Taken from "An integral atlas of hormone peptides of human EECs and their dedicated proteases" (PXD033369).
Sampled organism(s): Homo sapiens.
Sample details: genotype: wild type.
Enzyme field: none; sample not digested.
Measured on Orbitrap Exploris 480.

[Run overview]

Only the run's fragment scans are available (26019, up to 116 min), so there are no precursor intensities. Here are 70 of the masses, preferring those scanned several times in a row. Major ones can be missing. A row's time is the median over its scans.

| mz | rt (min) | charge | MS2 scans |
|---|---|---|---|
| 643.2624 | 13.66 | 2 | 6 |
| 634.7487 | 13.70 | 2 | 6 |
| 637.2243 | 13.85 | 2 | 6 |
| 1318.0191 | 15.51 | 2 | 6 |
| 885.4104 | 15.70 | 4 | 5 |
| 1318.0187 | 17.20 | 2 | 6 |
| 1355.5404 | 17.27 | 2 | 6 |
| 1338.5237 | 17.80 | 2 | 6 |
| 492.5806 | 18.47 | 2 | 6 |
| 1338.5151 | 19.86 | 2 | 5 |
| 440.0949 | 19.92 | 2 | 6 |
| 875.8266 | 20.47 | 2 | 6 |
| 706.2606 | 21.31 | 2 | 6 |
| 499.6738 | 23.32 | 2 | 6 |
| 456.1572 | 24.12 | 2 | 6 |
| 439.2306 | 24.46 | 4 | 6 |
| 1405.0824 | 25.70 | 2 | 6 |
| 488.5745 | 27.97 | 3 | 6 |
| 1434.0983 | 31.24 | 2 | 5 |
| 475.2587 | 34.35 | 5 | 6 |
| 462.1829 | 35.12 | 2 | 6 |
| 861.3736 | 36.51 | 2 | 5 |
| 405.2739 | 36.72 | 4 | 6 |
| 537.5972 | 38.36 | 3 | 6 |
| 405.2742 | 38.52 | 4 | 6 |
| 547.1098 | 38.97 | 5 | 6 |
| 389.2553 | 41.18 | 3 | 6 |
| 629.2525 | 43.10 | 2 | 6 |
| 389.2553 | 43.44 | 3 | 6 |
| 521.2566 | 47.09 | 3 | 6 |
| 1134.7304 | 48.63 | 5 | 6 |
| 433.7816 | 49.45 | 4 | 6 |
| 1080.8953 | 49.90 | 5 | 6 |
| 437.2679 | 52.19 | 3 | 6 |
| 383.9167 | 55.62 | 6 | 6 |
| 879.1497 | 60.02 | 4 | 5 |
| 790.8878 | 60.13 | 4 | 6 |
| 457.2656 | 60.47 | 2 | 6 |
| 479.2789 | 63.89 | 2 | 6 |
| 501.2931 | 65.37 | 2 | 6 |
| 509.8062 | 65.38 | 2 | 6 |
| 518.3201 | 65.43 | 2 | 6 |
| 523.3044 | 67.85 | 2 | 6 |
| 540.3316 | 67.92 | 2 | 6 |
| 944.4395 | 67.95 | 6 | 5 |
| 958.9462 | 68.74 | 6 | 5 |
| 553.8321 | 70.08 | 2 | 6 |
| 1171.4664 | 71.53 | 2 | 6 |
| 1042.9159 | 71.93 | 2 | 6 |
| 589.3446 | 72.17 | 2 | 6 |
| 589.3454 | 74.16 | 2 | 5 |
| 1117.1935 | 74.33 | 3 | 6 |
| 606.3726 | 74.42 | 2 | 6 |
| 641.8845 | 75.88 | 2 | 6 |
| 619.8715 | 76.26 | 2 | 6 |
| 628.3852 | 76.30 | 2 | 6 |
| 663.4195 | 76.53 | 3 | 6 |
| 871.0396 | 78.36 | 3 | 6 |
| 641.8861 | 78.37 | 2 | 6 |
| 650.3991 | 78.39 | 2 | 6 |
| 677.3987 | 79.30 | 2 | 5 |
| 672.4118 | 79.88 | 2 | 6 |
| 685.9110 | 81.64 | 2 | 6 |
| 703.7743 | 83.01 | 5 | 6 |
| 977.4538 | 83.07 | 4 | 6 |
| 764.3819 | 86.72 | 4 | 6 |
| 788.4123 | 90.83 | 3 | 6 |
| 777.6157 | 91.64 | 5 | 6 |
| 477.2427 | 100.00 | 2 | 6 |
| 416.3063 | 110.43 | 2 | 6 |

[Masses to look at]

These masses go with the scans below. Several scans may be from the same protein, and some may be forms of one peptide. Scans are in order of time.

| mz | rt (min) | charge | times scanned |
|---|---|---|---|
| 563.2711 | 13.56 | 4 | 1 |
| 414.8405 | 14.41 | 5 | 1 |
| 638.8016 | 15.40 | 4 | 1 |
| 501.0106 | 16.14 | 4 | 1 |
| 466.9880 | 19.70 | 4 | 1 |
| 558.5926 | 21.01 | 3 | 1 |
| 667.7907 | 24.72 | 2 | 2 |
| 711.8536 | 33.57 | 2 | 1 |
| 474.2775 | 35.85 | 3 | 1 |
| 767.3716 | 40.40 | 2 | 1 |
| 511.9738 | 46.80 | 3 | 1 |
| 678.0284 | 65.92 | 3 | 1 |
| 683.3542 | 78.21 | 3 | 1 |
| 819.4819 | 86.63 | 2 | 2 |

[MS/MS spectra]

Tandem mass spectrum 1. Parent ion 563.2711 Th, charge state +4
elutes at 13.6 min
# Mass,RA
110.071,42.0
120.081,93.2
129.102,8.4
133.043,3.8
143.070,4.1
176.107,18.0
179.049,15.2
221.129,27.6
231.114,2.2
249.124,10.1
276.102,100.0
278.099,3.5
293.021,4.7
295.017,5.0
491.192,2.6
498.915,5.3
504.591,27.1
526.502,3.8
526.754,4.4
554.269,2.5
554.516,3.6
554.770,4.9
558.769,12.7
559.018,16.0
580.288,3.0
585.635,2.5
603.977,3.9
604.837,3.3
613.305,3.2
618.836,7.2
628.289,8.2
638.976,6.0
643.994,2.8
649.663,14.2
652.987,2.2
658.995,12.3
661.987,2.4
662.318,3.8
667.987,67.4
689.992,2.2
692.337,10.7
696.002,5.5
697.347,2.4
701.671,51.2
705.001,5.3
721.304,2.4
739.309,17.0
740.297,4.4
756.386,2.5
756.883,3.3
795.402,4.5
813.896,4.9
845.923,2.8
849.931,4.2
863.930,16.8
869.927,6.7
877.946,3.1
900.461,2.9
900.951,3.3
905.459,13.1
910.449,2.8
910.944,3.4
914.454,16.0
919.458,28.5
Likeliest peptide: FTSC[Carbamidomethyl]KDKKEIRAC[Carbamidomethyl]NVHPC[Carbamidomethyl] (99%)
Identified fragments: [(110.071, "imm. H"), (120.081, "imm. F"), (133.043, "imm. C(cam)"), (179.049, "y1+"), (221.129, "a2+"), (231.114, "b2-H2O+"), (249.124, "b2+"), (276.102, "y2+"), (491.192, "int. SC[Carbamidomethyl]KD"), (504.591, "y12+++"), (526.502, "y17++++"), (526.754, "y17++++ 13C"), (558.769, "precursor-H2O++++"), (559.018, "precursor-NH3++++"), (580.288, "b14+++"), (585.635, "y14+++"), (613.305, "b15+++"), (628.289, "y10++"), (638.976, "y15+++"), (658.995, "b16+++"), (667.987, "y16+++"), (692.337, "y11++"), (701.671, "y17+++"), (721.304, "b6-H2O+"), (739.309, "b6+"), (756.386, "y12++"), (756.883, "y12++ 13C"), (813.896, "y13++"), (869.927, "b14++"), (877.946, "y14++"), (910.449, "b15-H2O++"), (910.944, "b15-NH3++"), (919.458, "b15++")]

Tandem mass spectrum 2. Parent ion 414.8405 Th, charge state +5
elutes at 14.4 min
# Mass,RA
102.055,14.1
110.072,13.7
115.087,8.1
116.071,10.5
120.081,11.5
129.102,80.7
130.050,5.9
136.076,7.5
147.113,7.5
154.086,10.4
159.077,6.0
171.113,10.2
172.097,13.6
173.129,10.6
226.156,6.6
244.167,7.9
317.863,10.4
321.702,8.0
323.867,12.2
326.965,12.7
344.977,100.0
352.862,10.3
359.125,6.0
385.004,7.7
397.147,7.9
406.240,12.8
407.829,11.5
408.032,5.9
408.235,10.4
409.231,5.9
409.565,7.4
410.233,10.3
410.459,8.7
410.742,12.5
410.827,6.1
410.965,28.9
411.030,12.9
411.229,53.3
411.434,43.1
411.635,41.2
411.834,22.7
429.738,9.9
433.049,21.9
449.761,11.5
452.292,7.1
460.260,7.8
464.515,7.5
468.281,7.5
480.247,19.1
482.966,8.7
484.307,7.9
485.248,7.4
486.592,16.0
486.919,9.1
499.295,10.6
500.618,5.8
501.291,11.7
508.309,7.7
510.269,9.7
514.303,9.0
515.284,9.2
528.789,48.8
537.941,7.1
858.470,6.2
Likeliest peptide: SKISRKSVQPTSEERIPK (90%)
Identified fragments: [(102.055, "imm. E"), (129.102, "y1-H2O+"), (147.113, "y1+"), (226.156, "y2-H2O+"), (244.167, "y2+"), (321.702, "y5++"), (352.862, "y9+++"), (411.434, "precursor-NH3^5"), (411.635, "precursor-NH3^5 13C"), (411.834, "precursor-NH3^5 13C2"), (429.738, "y7++"), (499.295, "b9-NH3++"), (528.789, "y9++"), (858.470, "y7+")]

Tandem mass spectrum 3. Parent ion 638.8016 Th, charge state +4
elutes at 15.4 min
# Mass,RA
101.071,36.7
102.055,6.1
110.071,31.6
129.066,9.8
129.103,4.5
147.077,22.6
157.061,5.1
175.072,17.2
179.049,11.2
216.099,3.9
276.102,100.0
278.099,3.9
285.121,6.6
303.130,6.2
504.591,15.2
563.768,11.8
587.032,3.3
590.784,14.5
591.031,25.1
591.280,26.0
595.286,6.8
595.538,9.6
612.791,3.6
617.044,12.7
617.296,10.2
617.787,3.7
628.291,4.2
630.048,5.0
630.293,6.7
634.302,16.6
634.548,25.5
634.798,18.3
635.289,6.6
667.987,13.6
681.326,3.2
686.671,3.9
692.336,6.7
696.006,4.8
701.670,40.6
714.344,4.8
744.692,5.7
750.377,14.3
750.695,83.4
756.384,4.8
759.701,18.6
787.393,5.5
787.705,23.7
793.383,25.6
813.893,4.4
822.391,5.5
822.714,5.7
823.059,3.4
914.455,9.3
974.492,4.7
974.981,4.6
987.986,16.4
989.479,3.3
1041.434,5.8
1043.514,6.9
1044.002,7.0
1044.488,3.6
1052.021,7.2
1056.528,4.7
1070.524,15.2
Against scan 1, this peptide measures about 302.12 Da heavier. The peaks in common include scan 1's y2+, y10++, y11++, y12++, y12+++, y13++, y16+++ and y17+++. Moved by the same mass, divided by the ion's charge: that scan's b6+ to 1041.434 (b9+ here), b15++ to 1070.524 (b18++ here), b16+++ to 759.701 (b19+++ here).
Likeliest peptide: SSQFTSC[Carbamidomethyl]KDKKEIRAC[Carbamidomethyl]NVHPC[Carbamidomethyl] (99%)
Identified fragments: [(101.071, "imm. Q"), (102.055, "imm. E"), (110.071, "imm. H"), (147.077, "a2+"), (157.061, "b2-H2O+"), (175.072, "b2+"), (179.049, "y1+"), (216.099, "int. SQ"), (276.102, "y2+"), (285.121, "b3-H2O+"), (303.130, "b3+"), (504.591, "y12+++"), (563.768, "y9++"), (595.286, "y19++++"), (595.538, "y19++++ 13C"), (617.044, "y20++++"), (617.296, "y20++++ 13C"), (628.291, "y10++"), (634.302, "precursor-H2O++++"), (634.548, "precursor-NH3++++"), (634.798, "precursor-NH3++++ 13C"), (667.987, "y16+++"), (692.336, "y11++"), (701.670, "y17+++"), (750.695, "y18+++"), (756.384, "y12++"), (759.701, "b19+++"), (793.383, "y19+++"), (813.893, "y13++"), (822.391, "y20+++"), (1041.434, "b9+"), (1070.524, "b18++")]

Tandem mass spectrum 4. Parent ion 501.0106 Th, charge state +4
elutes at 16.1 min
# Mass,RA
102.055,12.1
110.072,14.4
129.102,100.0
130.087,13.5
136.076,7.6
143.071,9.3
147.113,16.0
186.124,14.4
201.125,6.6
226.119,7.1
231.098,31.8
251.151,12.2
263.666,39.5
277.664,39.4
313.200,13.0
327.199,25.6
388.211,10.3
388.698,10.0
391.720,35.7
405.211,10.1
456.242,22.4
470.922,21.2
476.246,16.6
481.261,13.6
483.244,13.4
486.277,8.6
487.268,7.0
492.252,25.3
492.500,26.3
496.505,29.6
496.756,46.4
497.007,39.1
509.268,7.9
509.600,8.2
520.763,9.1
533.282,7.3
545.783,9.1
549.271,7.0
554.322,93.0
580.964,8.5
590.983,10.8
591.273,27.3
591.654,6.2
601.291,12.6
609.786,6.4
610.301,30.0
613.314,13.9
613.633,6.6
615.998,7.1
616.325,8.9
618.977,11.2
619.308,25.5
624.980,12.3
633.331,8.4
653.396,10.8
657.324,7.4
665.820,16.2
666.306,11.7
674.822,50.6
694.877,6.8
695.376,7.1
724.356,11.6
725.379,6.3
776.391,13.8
Likeliest peptide: LRFHVEEEGKGKDASGNK (99%)
Identified fragments: [(102.055, "imm. E"), (110.072, "imm. H"), (129.102, "y1-H2O+"), (130.087, "y1-NH3+"), (147.113, "y1+"), (186.124, "int. GK"), (277.664, "b4++"), (327.199, "b5++"), (388.698, "y8++"), (391.720, "b6++"), (405.211, "y4+"), (456.242, "b7++"), (470.922, "b12+++"), (476.246, "y5+"), (481.261, "y10++"), (483.244, "y14+++"), (496.505, "precursor-H2O++++"), (496.756, "precursor-NH3++++"), (497.007, "precursor-NH3++++ 13C"), (509.268, "b13+++"), (509.600, "b13+++ 13C"), (520.763, "b8++"), (545.783, "y11++"), (549.271, "b9++"), (554.322, "b4+"), (580.964, "b16+++"), (591.273, "y6+"), (601.291, "y12-H2O++"), (610.301, "y12++"), (613.314, "b10++"), (618.977, "b17+++"), (653.396, "b5+"), (665.820, "y13-H2O++"), (666.306, "y13-NH3++"), (674.822, "y13++"), (724.356, "y14++"), (776.391, "y8+")]

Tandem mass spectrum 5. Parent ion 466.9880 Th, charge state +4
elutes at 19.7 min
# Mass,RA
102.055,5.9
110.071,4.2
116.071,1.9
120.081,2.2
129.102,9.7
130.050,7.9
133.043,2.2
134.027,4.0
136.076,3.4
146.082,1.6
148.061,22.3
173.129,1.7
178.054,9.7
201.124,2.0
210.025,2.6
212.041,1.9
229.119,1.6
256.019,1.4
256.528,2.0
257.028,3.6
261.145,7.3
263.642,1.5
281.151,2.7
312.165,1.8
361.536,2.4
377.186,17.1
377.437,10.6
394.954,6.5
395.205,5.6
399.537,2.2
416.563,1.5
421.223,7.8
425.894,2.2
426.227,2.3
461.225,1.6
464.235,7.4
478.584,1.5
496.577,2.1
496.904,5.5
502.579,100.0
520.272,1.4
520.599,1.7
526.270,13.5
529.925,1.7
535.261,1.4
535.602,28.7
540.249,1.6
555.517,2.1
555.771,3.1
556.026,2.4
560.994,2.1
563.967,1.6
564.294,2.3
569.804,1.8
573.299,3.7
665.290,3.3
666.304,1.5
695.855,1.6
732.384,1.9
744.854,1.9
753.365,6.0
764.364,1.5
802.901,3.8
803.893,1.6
Likeliest peptide: RREQRDPTVHDDVLE (99%)
Identified fragments: [(102.055, "imm. E"), (110.071, "imm. H"), (130.050, "y1-H2O+"), (148.061, "y1+"), (173.129, "int. TV-CO"), (201.124, "int. TV"), (261.145, "y2+"), (281.151, "b6+++"), (421.223, "b6++"), (425.894, "b10+++"), (426.227, "b10+++ 13C"), (464.235, "b11+++"), (502.579, "b12+++"), (520.272, "b8++"), (535.602, "b13+++"), (569.804, "b9++"), (573.299, "b14+++"), (665.290, "int. PTVHDD"), (695.855, "b11++"), (744.854, "b12-NH3++"), (753.365, "b12++"), (802.901, "b13++")]

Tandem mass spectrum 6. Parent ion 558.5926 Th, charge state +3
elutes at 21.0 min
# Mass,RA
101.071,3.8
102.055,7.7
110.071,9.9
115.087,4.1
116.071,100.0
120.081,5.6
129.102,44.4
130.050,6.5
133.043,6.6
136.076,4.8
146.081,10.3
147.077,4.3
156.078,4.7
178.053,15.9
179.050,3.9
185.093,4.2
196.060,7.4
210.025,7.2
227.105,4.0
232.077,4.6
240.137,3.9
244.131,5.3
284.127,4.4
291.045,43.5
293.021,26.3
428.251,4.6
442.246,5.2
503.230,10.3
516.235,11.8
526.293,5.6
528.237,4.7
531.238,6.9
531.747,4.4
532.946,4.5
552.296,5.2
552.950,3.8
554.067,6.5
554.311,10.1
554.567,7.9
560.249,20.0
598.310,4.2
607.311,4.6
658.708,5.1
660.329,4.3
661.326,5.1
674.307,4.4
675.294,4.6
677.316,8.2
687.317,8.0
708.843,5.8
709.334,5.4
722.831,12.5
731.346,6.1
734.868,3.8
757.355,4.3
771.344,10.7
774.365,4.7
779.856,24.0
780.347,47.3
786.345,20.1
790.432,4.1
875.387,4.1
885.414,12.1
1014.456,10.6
Likeliest peptide: KDC[Carbamidomethyl]VGPEVEKAC[Carbamidomethyl]ANP (99%)
Identified fragments: [(102.055, "imm. E"), (116.071, "y1+"), (133.043, "imm. C(cam)"), (227.105, "b2-NH3+"), (244.131, "b2+"), (284.127, "y3-NH3+"), (428.251, "int. VEKA"), (503.230, "b4+"), (560.249, "b5+"), (687.317, "b12++"), (722.831, "b13++"), (771.344, "y7-H2O+"), (779.856, "b14++"), (786.345, "b7+"), (885.414, "b8+"), (1014.456, "b9+")]

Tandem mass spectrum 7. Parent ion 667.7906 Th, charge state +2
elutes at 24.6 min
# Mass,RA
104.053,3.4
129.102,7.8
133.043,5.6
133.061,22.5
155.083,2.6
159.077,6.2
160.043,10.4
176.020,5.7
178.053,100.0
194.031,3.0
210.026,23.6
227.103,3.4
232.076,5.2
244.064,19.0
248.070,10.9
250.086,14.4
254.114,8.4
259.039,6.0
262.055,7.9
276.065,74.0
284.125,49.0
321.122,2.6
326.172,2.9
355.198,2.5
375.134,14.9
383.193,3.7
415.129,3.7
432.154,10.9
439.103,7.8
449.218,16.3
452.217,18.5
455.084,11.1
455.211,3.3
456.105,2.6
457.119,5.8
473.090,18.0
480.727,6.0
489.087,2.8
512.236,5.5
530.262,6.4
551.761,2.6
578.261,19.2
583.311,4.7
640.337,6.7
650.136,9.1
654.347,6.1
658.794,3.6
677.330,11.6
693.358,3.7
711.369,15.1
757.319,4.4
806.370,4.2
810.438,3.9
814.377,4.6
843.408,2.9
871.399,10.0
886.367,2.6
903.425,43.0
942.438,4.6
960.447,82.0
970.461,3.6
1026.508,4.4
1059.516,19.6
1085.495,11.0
Likeliest peptide: DC[Carbamidomethyl]VGPEVEKAC[Carbamidomethyl]A (99%)
Identified fragments: [(133.043, "imm. C(cam)"), (155.083, "int. GP"), (227.103, "int. PE"), (232.076, "y2-H2O+"), (248.070, "a2+"), (250.086, "y2+"), (276.065, "b2+"), (284.125, "int. GPE"), (321.122, "y3+"), (326.172, "int. PEV"), (375.134, "b3+"), (383.193, "int. VGPE"), (432.154, "b4+"), (449.218, "y4+"), (452.217, "y8++"), (455.211, "int. PEVE"), (480.727, "y9++"), (530.262, "y10++"), (578.261, "y5+"), (583.311, "int. PEVEK"), (654.347, "int. PEVEKA"), (677.330, "y6+"), (757.319, "b7+"), (806.370, "y7+"), (886.367, "b8+"), (903.425, "y8+"), (942.438, "y9-H2O+"), (960.447, "y9+"), (1059.516, "y10+"), (1085.495, "b10+")]

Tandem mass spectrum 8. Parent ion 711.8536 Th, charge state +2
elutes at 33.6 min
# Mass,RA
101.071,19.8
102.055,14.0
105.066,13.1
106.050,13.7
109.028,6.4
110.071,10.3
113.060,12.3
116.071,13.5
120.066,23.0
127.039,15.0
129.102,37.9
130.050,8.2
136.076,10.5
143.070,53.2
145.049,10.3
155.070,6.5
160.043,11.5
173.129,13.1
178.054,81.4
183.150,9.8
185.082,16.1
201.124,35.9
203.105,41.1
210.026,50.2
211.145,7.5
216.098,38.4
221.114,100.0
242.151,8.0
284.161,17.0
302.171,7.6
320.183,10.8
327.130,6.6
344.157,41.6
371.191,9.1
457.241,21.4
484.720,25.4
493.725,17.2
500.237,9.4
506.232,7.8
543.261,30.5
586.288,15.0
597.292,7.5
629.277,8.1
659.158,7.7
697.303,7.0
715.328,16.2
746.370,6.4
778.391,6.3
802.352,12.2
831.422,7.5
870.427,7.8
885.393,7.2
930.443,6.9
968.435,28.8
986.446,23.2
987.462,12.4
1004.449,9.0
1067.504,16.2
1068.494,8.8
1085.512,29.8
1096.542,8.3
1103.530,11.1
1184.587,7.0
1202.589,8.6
Likeliest peptide: SQQIEESTTVVTT (99%)
Identified fragments: [(101.071, "imm. Q"), (102.055, "y1-H2O+"), (120.066, "y1+"), (203.105, "y2-H2O+"), (216.098, "b2+"), (221.114, "y2+"), (302.171, "y3-H2O+"), (320.183, "y3+"), (327.130, "b3-NH3+"), (344.157, "b3+"), (371.191, "int. QIE"), (457.241, "b4+"), (500.237, "int. QIEE"), (586.288, "b5+"), (715.328, "b6+"), (802.352, "b7+"), (885.393, "b8-H2O+"), (986.446, "b9-H2O+"), (1004.449, "b9+"), (1085.512, "b10-H2O+"), (1103.530, "b10+"), (1184.587, "b11-H2O+"), (1202.589, "b11+")]

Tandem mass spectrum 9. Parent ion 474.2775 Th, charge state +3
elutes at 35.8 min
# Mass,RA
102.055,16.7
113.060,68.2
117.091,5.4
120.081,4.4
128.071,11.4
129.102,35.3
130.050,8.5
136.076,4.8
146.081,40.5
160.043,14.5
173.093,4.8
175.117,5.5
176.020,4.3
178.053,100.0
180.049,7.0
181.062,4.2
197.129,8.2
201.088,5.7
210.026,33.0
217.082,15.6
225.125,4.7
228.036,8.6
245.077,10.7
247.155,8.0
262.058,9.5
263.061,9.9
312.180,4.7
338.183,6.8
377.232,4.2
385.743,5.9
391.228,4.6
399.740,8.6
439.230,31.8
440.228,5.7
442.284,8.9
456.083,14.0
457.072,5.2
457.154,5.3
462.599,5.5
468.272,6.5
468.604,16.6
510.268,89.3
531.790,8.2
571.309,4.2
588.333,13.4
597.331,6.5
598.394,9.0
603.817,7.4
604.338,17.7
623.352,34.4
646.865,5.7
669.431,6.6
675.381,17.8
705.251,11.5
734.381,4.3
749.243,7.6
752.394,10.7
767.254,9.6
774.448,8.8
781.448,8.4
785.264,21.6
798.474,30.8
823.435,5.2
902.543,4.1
Likeliest peptide: KVKLEAEIATYR (99%)
Identified fragments: [(102.055, "imm. E"), (136.076, "imm. Y"), (175.117, "y1+"), (312.180, "y5++"), (338.183, "y2+"), (391.228, "b7-NH3++"), (399.740, "b7++"), (439.230, "y3+"), (468.272, "precursor-H2O+++"), (468.604, "precursor-NH3+++"), (510.268, "y4+"), (597.331, "y10++"), (598.394, "b5+"), (623.352, "y5+"), (646.865, "y11++"), (669.431, "b6+"), (734.381, "y6-H2O+"), (752.394, "y6+"), (781.448, "b7-NH3+"), (798.474, "b7+"), (823.435, "y7+")]

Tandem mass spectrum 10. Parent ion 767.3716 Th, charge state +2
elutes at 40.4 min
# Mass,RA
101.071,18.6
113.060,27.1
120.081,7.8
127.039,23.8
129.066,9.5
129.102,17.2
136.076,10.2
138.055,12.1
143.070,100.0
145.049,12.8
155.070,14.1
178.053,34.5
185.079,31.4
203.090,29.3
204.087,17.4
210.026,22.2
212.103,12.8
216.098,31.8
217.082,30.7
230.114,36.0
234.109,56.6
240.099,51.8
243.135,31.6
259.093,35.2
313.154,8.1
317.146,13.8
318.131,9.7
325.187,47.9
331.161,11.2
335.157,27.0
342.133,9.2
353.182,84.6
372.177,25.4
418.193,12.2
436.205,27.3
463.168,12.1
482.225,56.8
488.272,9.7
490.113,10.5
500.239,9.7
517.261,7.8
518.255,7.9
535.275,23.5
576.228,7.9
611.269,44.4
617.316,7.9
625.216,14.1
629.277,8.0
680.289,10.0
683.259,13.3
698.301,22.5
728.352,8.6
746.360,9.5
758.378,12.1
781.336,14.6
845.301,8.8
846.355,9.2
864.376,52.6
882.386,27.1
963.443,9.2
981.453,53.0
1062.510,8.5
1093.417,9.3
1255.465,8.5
Likeliest peptide: [Gln->pyro-Glu]-QQIEESTTVVTTQS (99%)
Identified fragments: [(101.071, "imm. Q"), (212.103, "a2+"), (216.098, "y2-H2O+"), (217.082, "y2-NH3+"), (230.114, "int. TQ"), (234.109, "y2+"), (240.099, "b2+"), (243.135, "int. IE"), (259.093, "int. EE"), (317.146, "y3-H2O+"), (318.131, "y3-NH3+"), (325.187, "a3+"), (331.161, "int. TTQ"), (335.157, "y3+"), (353.182, "b3+"), (372.177, "int. IEE"), (418.193, "y4-H2O+"), (436.205, "y4+"), (482.225, "b4+"), (500.239, "int. QIEE"), (517.261, "y5-H2O+"), (535.275, "y5+"), (611.269, "b5+"), (617.316, "y6-NH3+"), (680.289, "b6-H2O+"), (698.301, "b6+"), (781.336, "b7-H2O+"), (882.386, "b8-H2O+"), (981.453, "b9-H2O+")]

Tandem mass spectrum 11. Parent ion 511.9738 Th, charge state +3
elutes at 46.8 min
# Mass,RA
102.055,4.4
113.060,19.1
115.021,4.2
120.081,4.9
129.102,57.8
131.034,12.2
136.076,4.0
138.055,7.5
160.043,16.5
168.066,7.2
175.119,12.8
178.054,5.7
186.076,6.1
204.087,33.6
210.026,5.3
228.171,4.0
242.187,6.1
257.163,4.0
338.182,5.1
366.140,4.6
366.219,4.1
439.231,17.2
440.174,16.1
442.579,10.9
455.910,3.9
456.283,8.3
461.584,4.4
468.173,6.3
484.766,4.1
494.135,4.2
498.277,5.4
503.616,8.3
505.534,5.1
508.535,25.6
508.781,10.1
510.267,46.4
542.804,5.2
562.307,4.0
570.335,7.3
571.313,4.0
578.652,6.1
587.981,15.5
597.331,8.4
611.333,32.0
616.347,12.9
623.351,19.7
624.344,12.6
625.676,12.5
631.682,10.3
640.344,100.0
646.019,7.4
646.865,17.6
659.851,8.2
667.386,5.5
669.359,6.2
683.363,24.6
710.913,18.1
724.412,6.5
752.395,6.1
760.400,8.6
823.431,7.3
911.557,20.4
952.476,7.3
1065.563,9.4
Relative to scan 9, this peptide measures about 113.09 Da heavier. The peaks in common include that scan's y2+, y3+, y4+, y5+, y6+, y7+, y10++ and y11++. Moved by the same mass, divided by the ion's charge: that scan's b7+ to 911.557 (b8+ here), b7++ to 456.283 (b8++ here).
Likeliest peptide: IKVKLEAEIATYR (99%)
Identified fragments: [(102.055, "imm. E"), (136.076, "imm. Y"), (175.119, "y1+"), (242.187, "b2+"), (338.182, "y2+"), (439.231, "y3+"), (456.283, "b8++"), (510.267, "y4+"), (597.331, "y10++"), (623.351, "y5+"), (646.865, "y11++"), (710.913, "y12++"), (752.395, "y6+"), (823.431, "y7+"), (911.557, "b8+"), (952.476, "y8+"), (1065.563, "y9+")]

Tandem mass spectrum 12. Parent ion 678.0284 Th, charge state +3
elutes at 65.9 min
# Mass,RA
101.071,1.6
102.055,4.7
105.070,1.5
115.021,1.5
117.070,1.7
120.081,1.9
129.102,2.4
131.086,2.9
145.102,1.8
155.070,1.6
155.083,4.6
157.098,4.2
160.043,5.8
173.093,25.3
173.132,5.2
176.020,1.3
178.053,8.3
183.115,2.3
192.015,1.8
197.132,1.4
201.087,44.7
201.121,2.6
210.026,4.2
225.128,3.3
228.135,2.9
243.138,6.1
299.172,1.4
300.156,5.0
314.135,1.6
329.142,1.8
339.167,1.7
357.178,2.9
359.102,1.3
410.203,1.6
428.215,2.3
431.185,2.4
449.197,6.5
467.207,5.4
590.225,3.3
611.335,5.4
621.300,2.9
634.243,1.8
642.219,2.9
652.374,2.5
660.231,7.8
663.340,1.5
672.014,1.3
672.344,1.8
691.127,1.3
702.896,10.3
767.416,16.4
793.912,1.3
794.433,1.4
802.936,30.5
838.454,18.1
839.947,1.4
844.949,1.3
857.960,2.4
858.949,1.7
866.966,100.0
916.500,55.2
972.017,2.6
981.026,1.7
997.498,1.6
Likeliest peptide: AEVGAAETTLTELRRTVQS (90%)
Identified fragments: [(101.071, "imm. Q"), (102.055, "imm. E"), (129.102, "int. VG-CO"), (157.098, "int. VG"), (173.093, "a2+"), (201.087, "b2+"), (228.135, "int. VQ"), (299.172, "int. VGAA"), (300.156, "b3+"), (339.167, "b4-H2O+"), (357.178, "b4+"), (410.203, "b5-H2O+"), (428.215, "b5+"), (611.335, "y17+++"), (652.374, "y11++"), (702.896, "y12++"), (767.416, "y13++"), (802.936, "y14++"), (838.454, "y15++"), (857.960, "y16-H2O++"), (866.966, "y16++"), (916.500, "y17++"), (972.017, "y18-H2O++"), (981.026, "y18++")]

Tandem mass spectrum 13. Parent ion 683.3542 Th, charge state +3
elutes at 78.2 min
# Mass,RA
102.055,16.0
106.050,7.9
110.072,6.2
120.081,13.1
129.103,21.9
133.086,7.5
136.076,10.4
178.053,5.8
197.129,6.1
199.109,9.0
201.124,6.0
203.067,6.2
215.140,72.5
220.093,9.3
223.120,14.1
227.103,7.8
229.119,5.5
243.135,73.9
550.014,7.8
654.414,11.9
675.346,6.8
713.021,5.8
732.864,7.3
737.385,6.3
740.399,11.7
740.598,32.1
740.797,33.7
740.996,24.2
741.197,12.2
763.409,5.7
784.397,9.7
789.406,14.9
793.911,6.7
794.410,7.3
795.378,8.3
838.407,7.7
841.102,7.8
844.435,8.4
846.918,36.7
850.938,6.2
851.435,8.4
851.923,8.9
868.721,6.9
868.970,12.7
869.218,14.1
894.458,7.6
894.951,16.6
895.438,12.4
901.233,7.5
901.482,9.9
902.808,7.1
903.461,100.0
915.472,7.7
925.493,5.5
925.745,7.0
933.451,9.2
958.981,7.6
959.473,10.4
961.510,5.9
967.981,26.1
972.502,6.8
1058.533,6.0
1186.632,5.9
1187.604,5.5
Likeliest peptide: LEIDLDSMRNLKASLENS (99%)
Identified fragments: [(102.055, "imm. E"), (106.050, "y1+"), (201.124, "int. SL"), (203.067, "y2-NH3+"), (215.140, "a2+"), (220.093, "y2+"), (229.119, "int. ID"), (243.135, "b2+"), (675.346, "y12++"), (732.864, "y13++"), (789.406, "y14++"), (793.911, "b14++"), (794.410, "b14++ 13C"), (838.407, "y15-NH3++"), (846.918, "y15++"), (894.458, "y16-H2O++"), (894.951, "y16-NH3++"), (903.461, "y16++"), (958.981, "y17-H2O++"), (959.473, "y17-NH3++"), (967.981, "y17++")]

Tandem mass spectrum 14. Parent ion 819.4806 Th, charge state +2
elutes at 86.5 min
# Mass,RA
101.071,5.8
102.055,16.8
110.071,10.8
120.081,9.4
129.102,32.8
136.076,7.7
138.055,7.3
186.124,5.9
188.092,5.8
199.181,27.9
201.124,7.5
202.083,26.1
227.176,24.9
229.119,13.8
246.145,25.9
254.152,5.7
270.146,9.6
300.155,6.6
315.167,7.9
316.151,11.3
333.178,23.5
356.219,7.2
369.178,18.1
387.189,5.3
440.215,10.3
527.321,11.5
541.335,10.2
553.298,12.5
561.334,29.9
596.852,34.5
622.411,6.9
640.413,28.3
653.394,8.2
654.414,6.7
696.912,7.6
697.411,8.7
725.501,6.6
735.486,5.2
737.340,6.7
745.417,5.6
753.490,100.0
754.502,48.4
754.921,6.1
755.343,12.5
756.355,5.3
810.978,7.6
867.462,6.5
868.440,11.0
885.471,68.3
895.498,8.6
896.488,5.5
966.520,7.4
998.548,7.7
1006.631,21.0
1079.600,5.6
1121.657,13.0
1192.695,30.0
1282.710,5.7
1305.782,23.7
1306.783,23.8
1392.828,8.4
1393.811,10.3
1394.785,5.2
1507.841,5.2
Likeliest peptide: LLEGKVLPGVDALSNI (99%)
Identified fragments: [(102.055, "imm. E"), (186.124, "int. GK"), (199.181, "a2+"), (201.124, "int. LS"), (202.083, "int. SN"), (227.176, "b2+"), (229.119, "y2-NH3+"), (246.145, "y2+"), (254.152, "int. PGV"), (300.155, "int. LEG"), (315.167, "y3-H2O+"), (316.151, "y3-NH3+"), (333.178, "y3+"), (356.219, "b3+"), (369.178, "int. PGVD"), (387.189, "int. DALS"), (440.215, "int. PGVDA"), (541.335, "b5+"), (553.298, "int. PGVDAL"), (561.334, "b11++"), (596.852, "b12++"), (653.394, "b13++"), (696.912, "b14++"), (697.411, "b14++ 13C"), (745.417, "b15-NH3++"), (753.490, "b7+"), (867.462, "y9-H2O+"), (868.440, "y9-NH3+"), (885.471, "y9+"), (998.548, "y10+"), (1006.631, "b10+"), (1121.657, "b11+"), (1192.695, "b12+"), (1305.782, "b13+"), (1306.783, "b13+ 13C"), (1507.841, "y15-NH3+")]

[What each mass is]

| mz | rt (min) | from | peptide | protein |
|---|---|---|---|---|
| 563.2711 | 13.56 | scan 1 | FTSC[Carbamidomethyl]KDKKEIRAC[Carbamidomethyl]NVHPC[Carbamidomethyl] | SPON1 |
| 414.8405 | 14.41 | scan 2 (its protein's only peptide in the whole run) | SKISRKSVQPTSEERIPK | SEPTIN9 (rests on one peptide) |
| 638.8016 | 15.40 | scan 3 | SSQFTSC[Carbamidomethyl]KDKKEIRAC[Carbamidomethyl]NVHPC[Carbamidomethyl] | SPON1 |
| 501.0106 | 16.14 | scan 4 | LRFHVEEEGKGKDASGNK | PGK1 |
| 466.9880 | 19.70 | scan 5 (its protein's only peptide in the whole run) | RREQRDPTVHDDVLE | PRKDC (rests on one peptide) |
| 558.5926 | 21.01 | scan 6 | KDC[Carbamidomethyl]VGPEVEKAC[Carbamidomethyl]ANP | PGK1 |
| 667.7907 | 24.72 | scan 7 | DC[Carbamidomethyl]VGPEVEKAC[Carbamidomethyl]A | PGK1 |
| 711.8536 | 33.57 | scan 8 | SQQIEESTTVVTT | KRT18 (or a close relative) |
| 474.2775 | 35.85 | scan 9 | KVKLEAEIATYR | KRT18 (or a close relative) |
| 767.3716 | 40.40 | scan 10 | [Gln->pyro-Glu]-QQIEESTTVVTTQS | KRT18 (or a close relative) |
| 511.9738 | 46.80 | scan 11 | IKVKLEAEIATYR | KRT18 (or a close relative) |
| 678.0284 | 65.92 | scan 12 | AEVGAAETTLTELRRTVQS | KRT18 (or a close relative) |
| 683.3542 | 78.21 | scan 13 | LEIDLDSMRNLKASLENS | KRT18 (or a close relative) |
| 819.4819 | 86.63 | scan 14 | LLEGKVLPGVDALSNI | PGK1 |

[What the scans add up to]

- Scans 1 and 3: 2 peptides of Spondin-1 (SPON1, Q9HCB6). These scans cover residues 787-807 of its 807 residues.
- Scans 4, 6, 7 and 14: 4 peptides of Phosphoglycerate kinase 1 (PGK1, P00558). These scans cover residues 97-111, 122-139 and 402-417 of its 417 residues.
- Scans 8, 9, 10, 11, 12 and 13: 6 peptides of Keratin, type I cytoskeletal 18 (KRT18, P05783). These scans cover residues 272-323 and 369-381 of its 430 residues.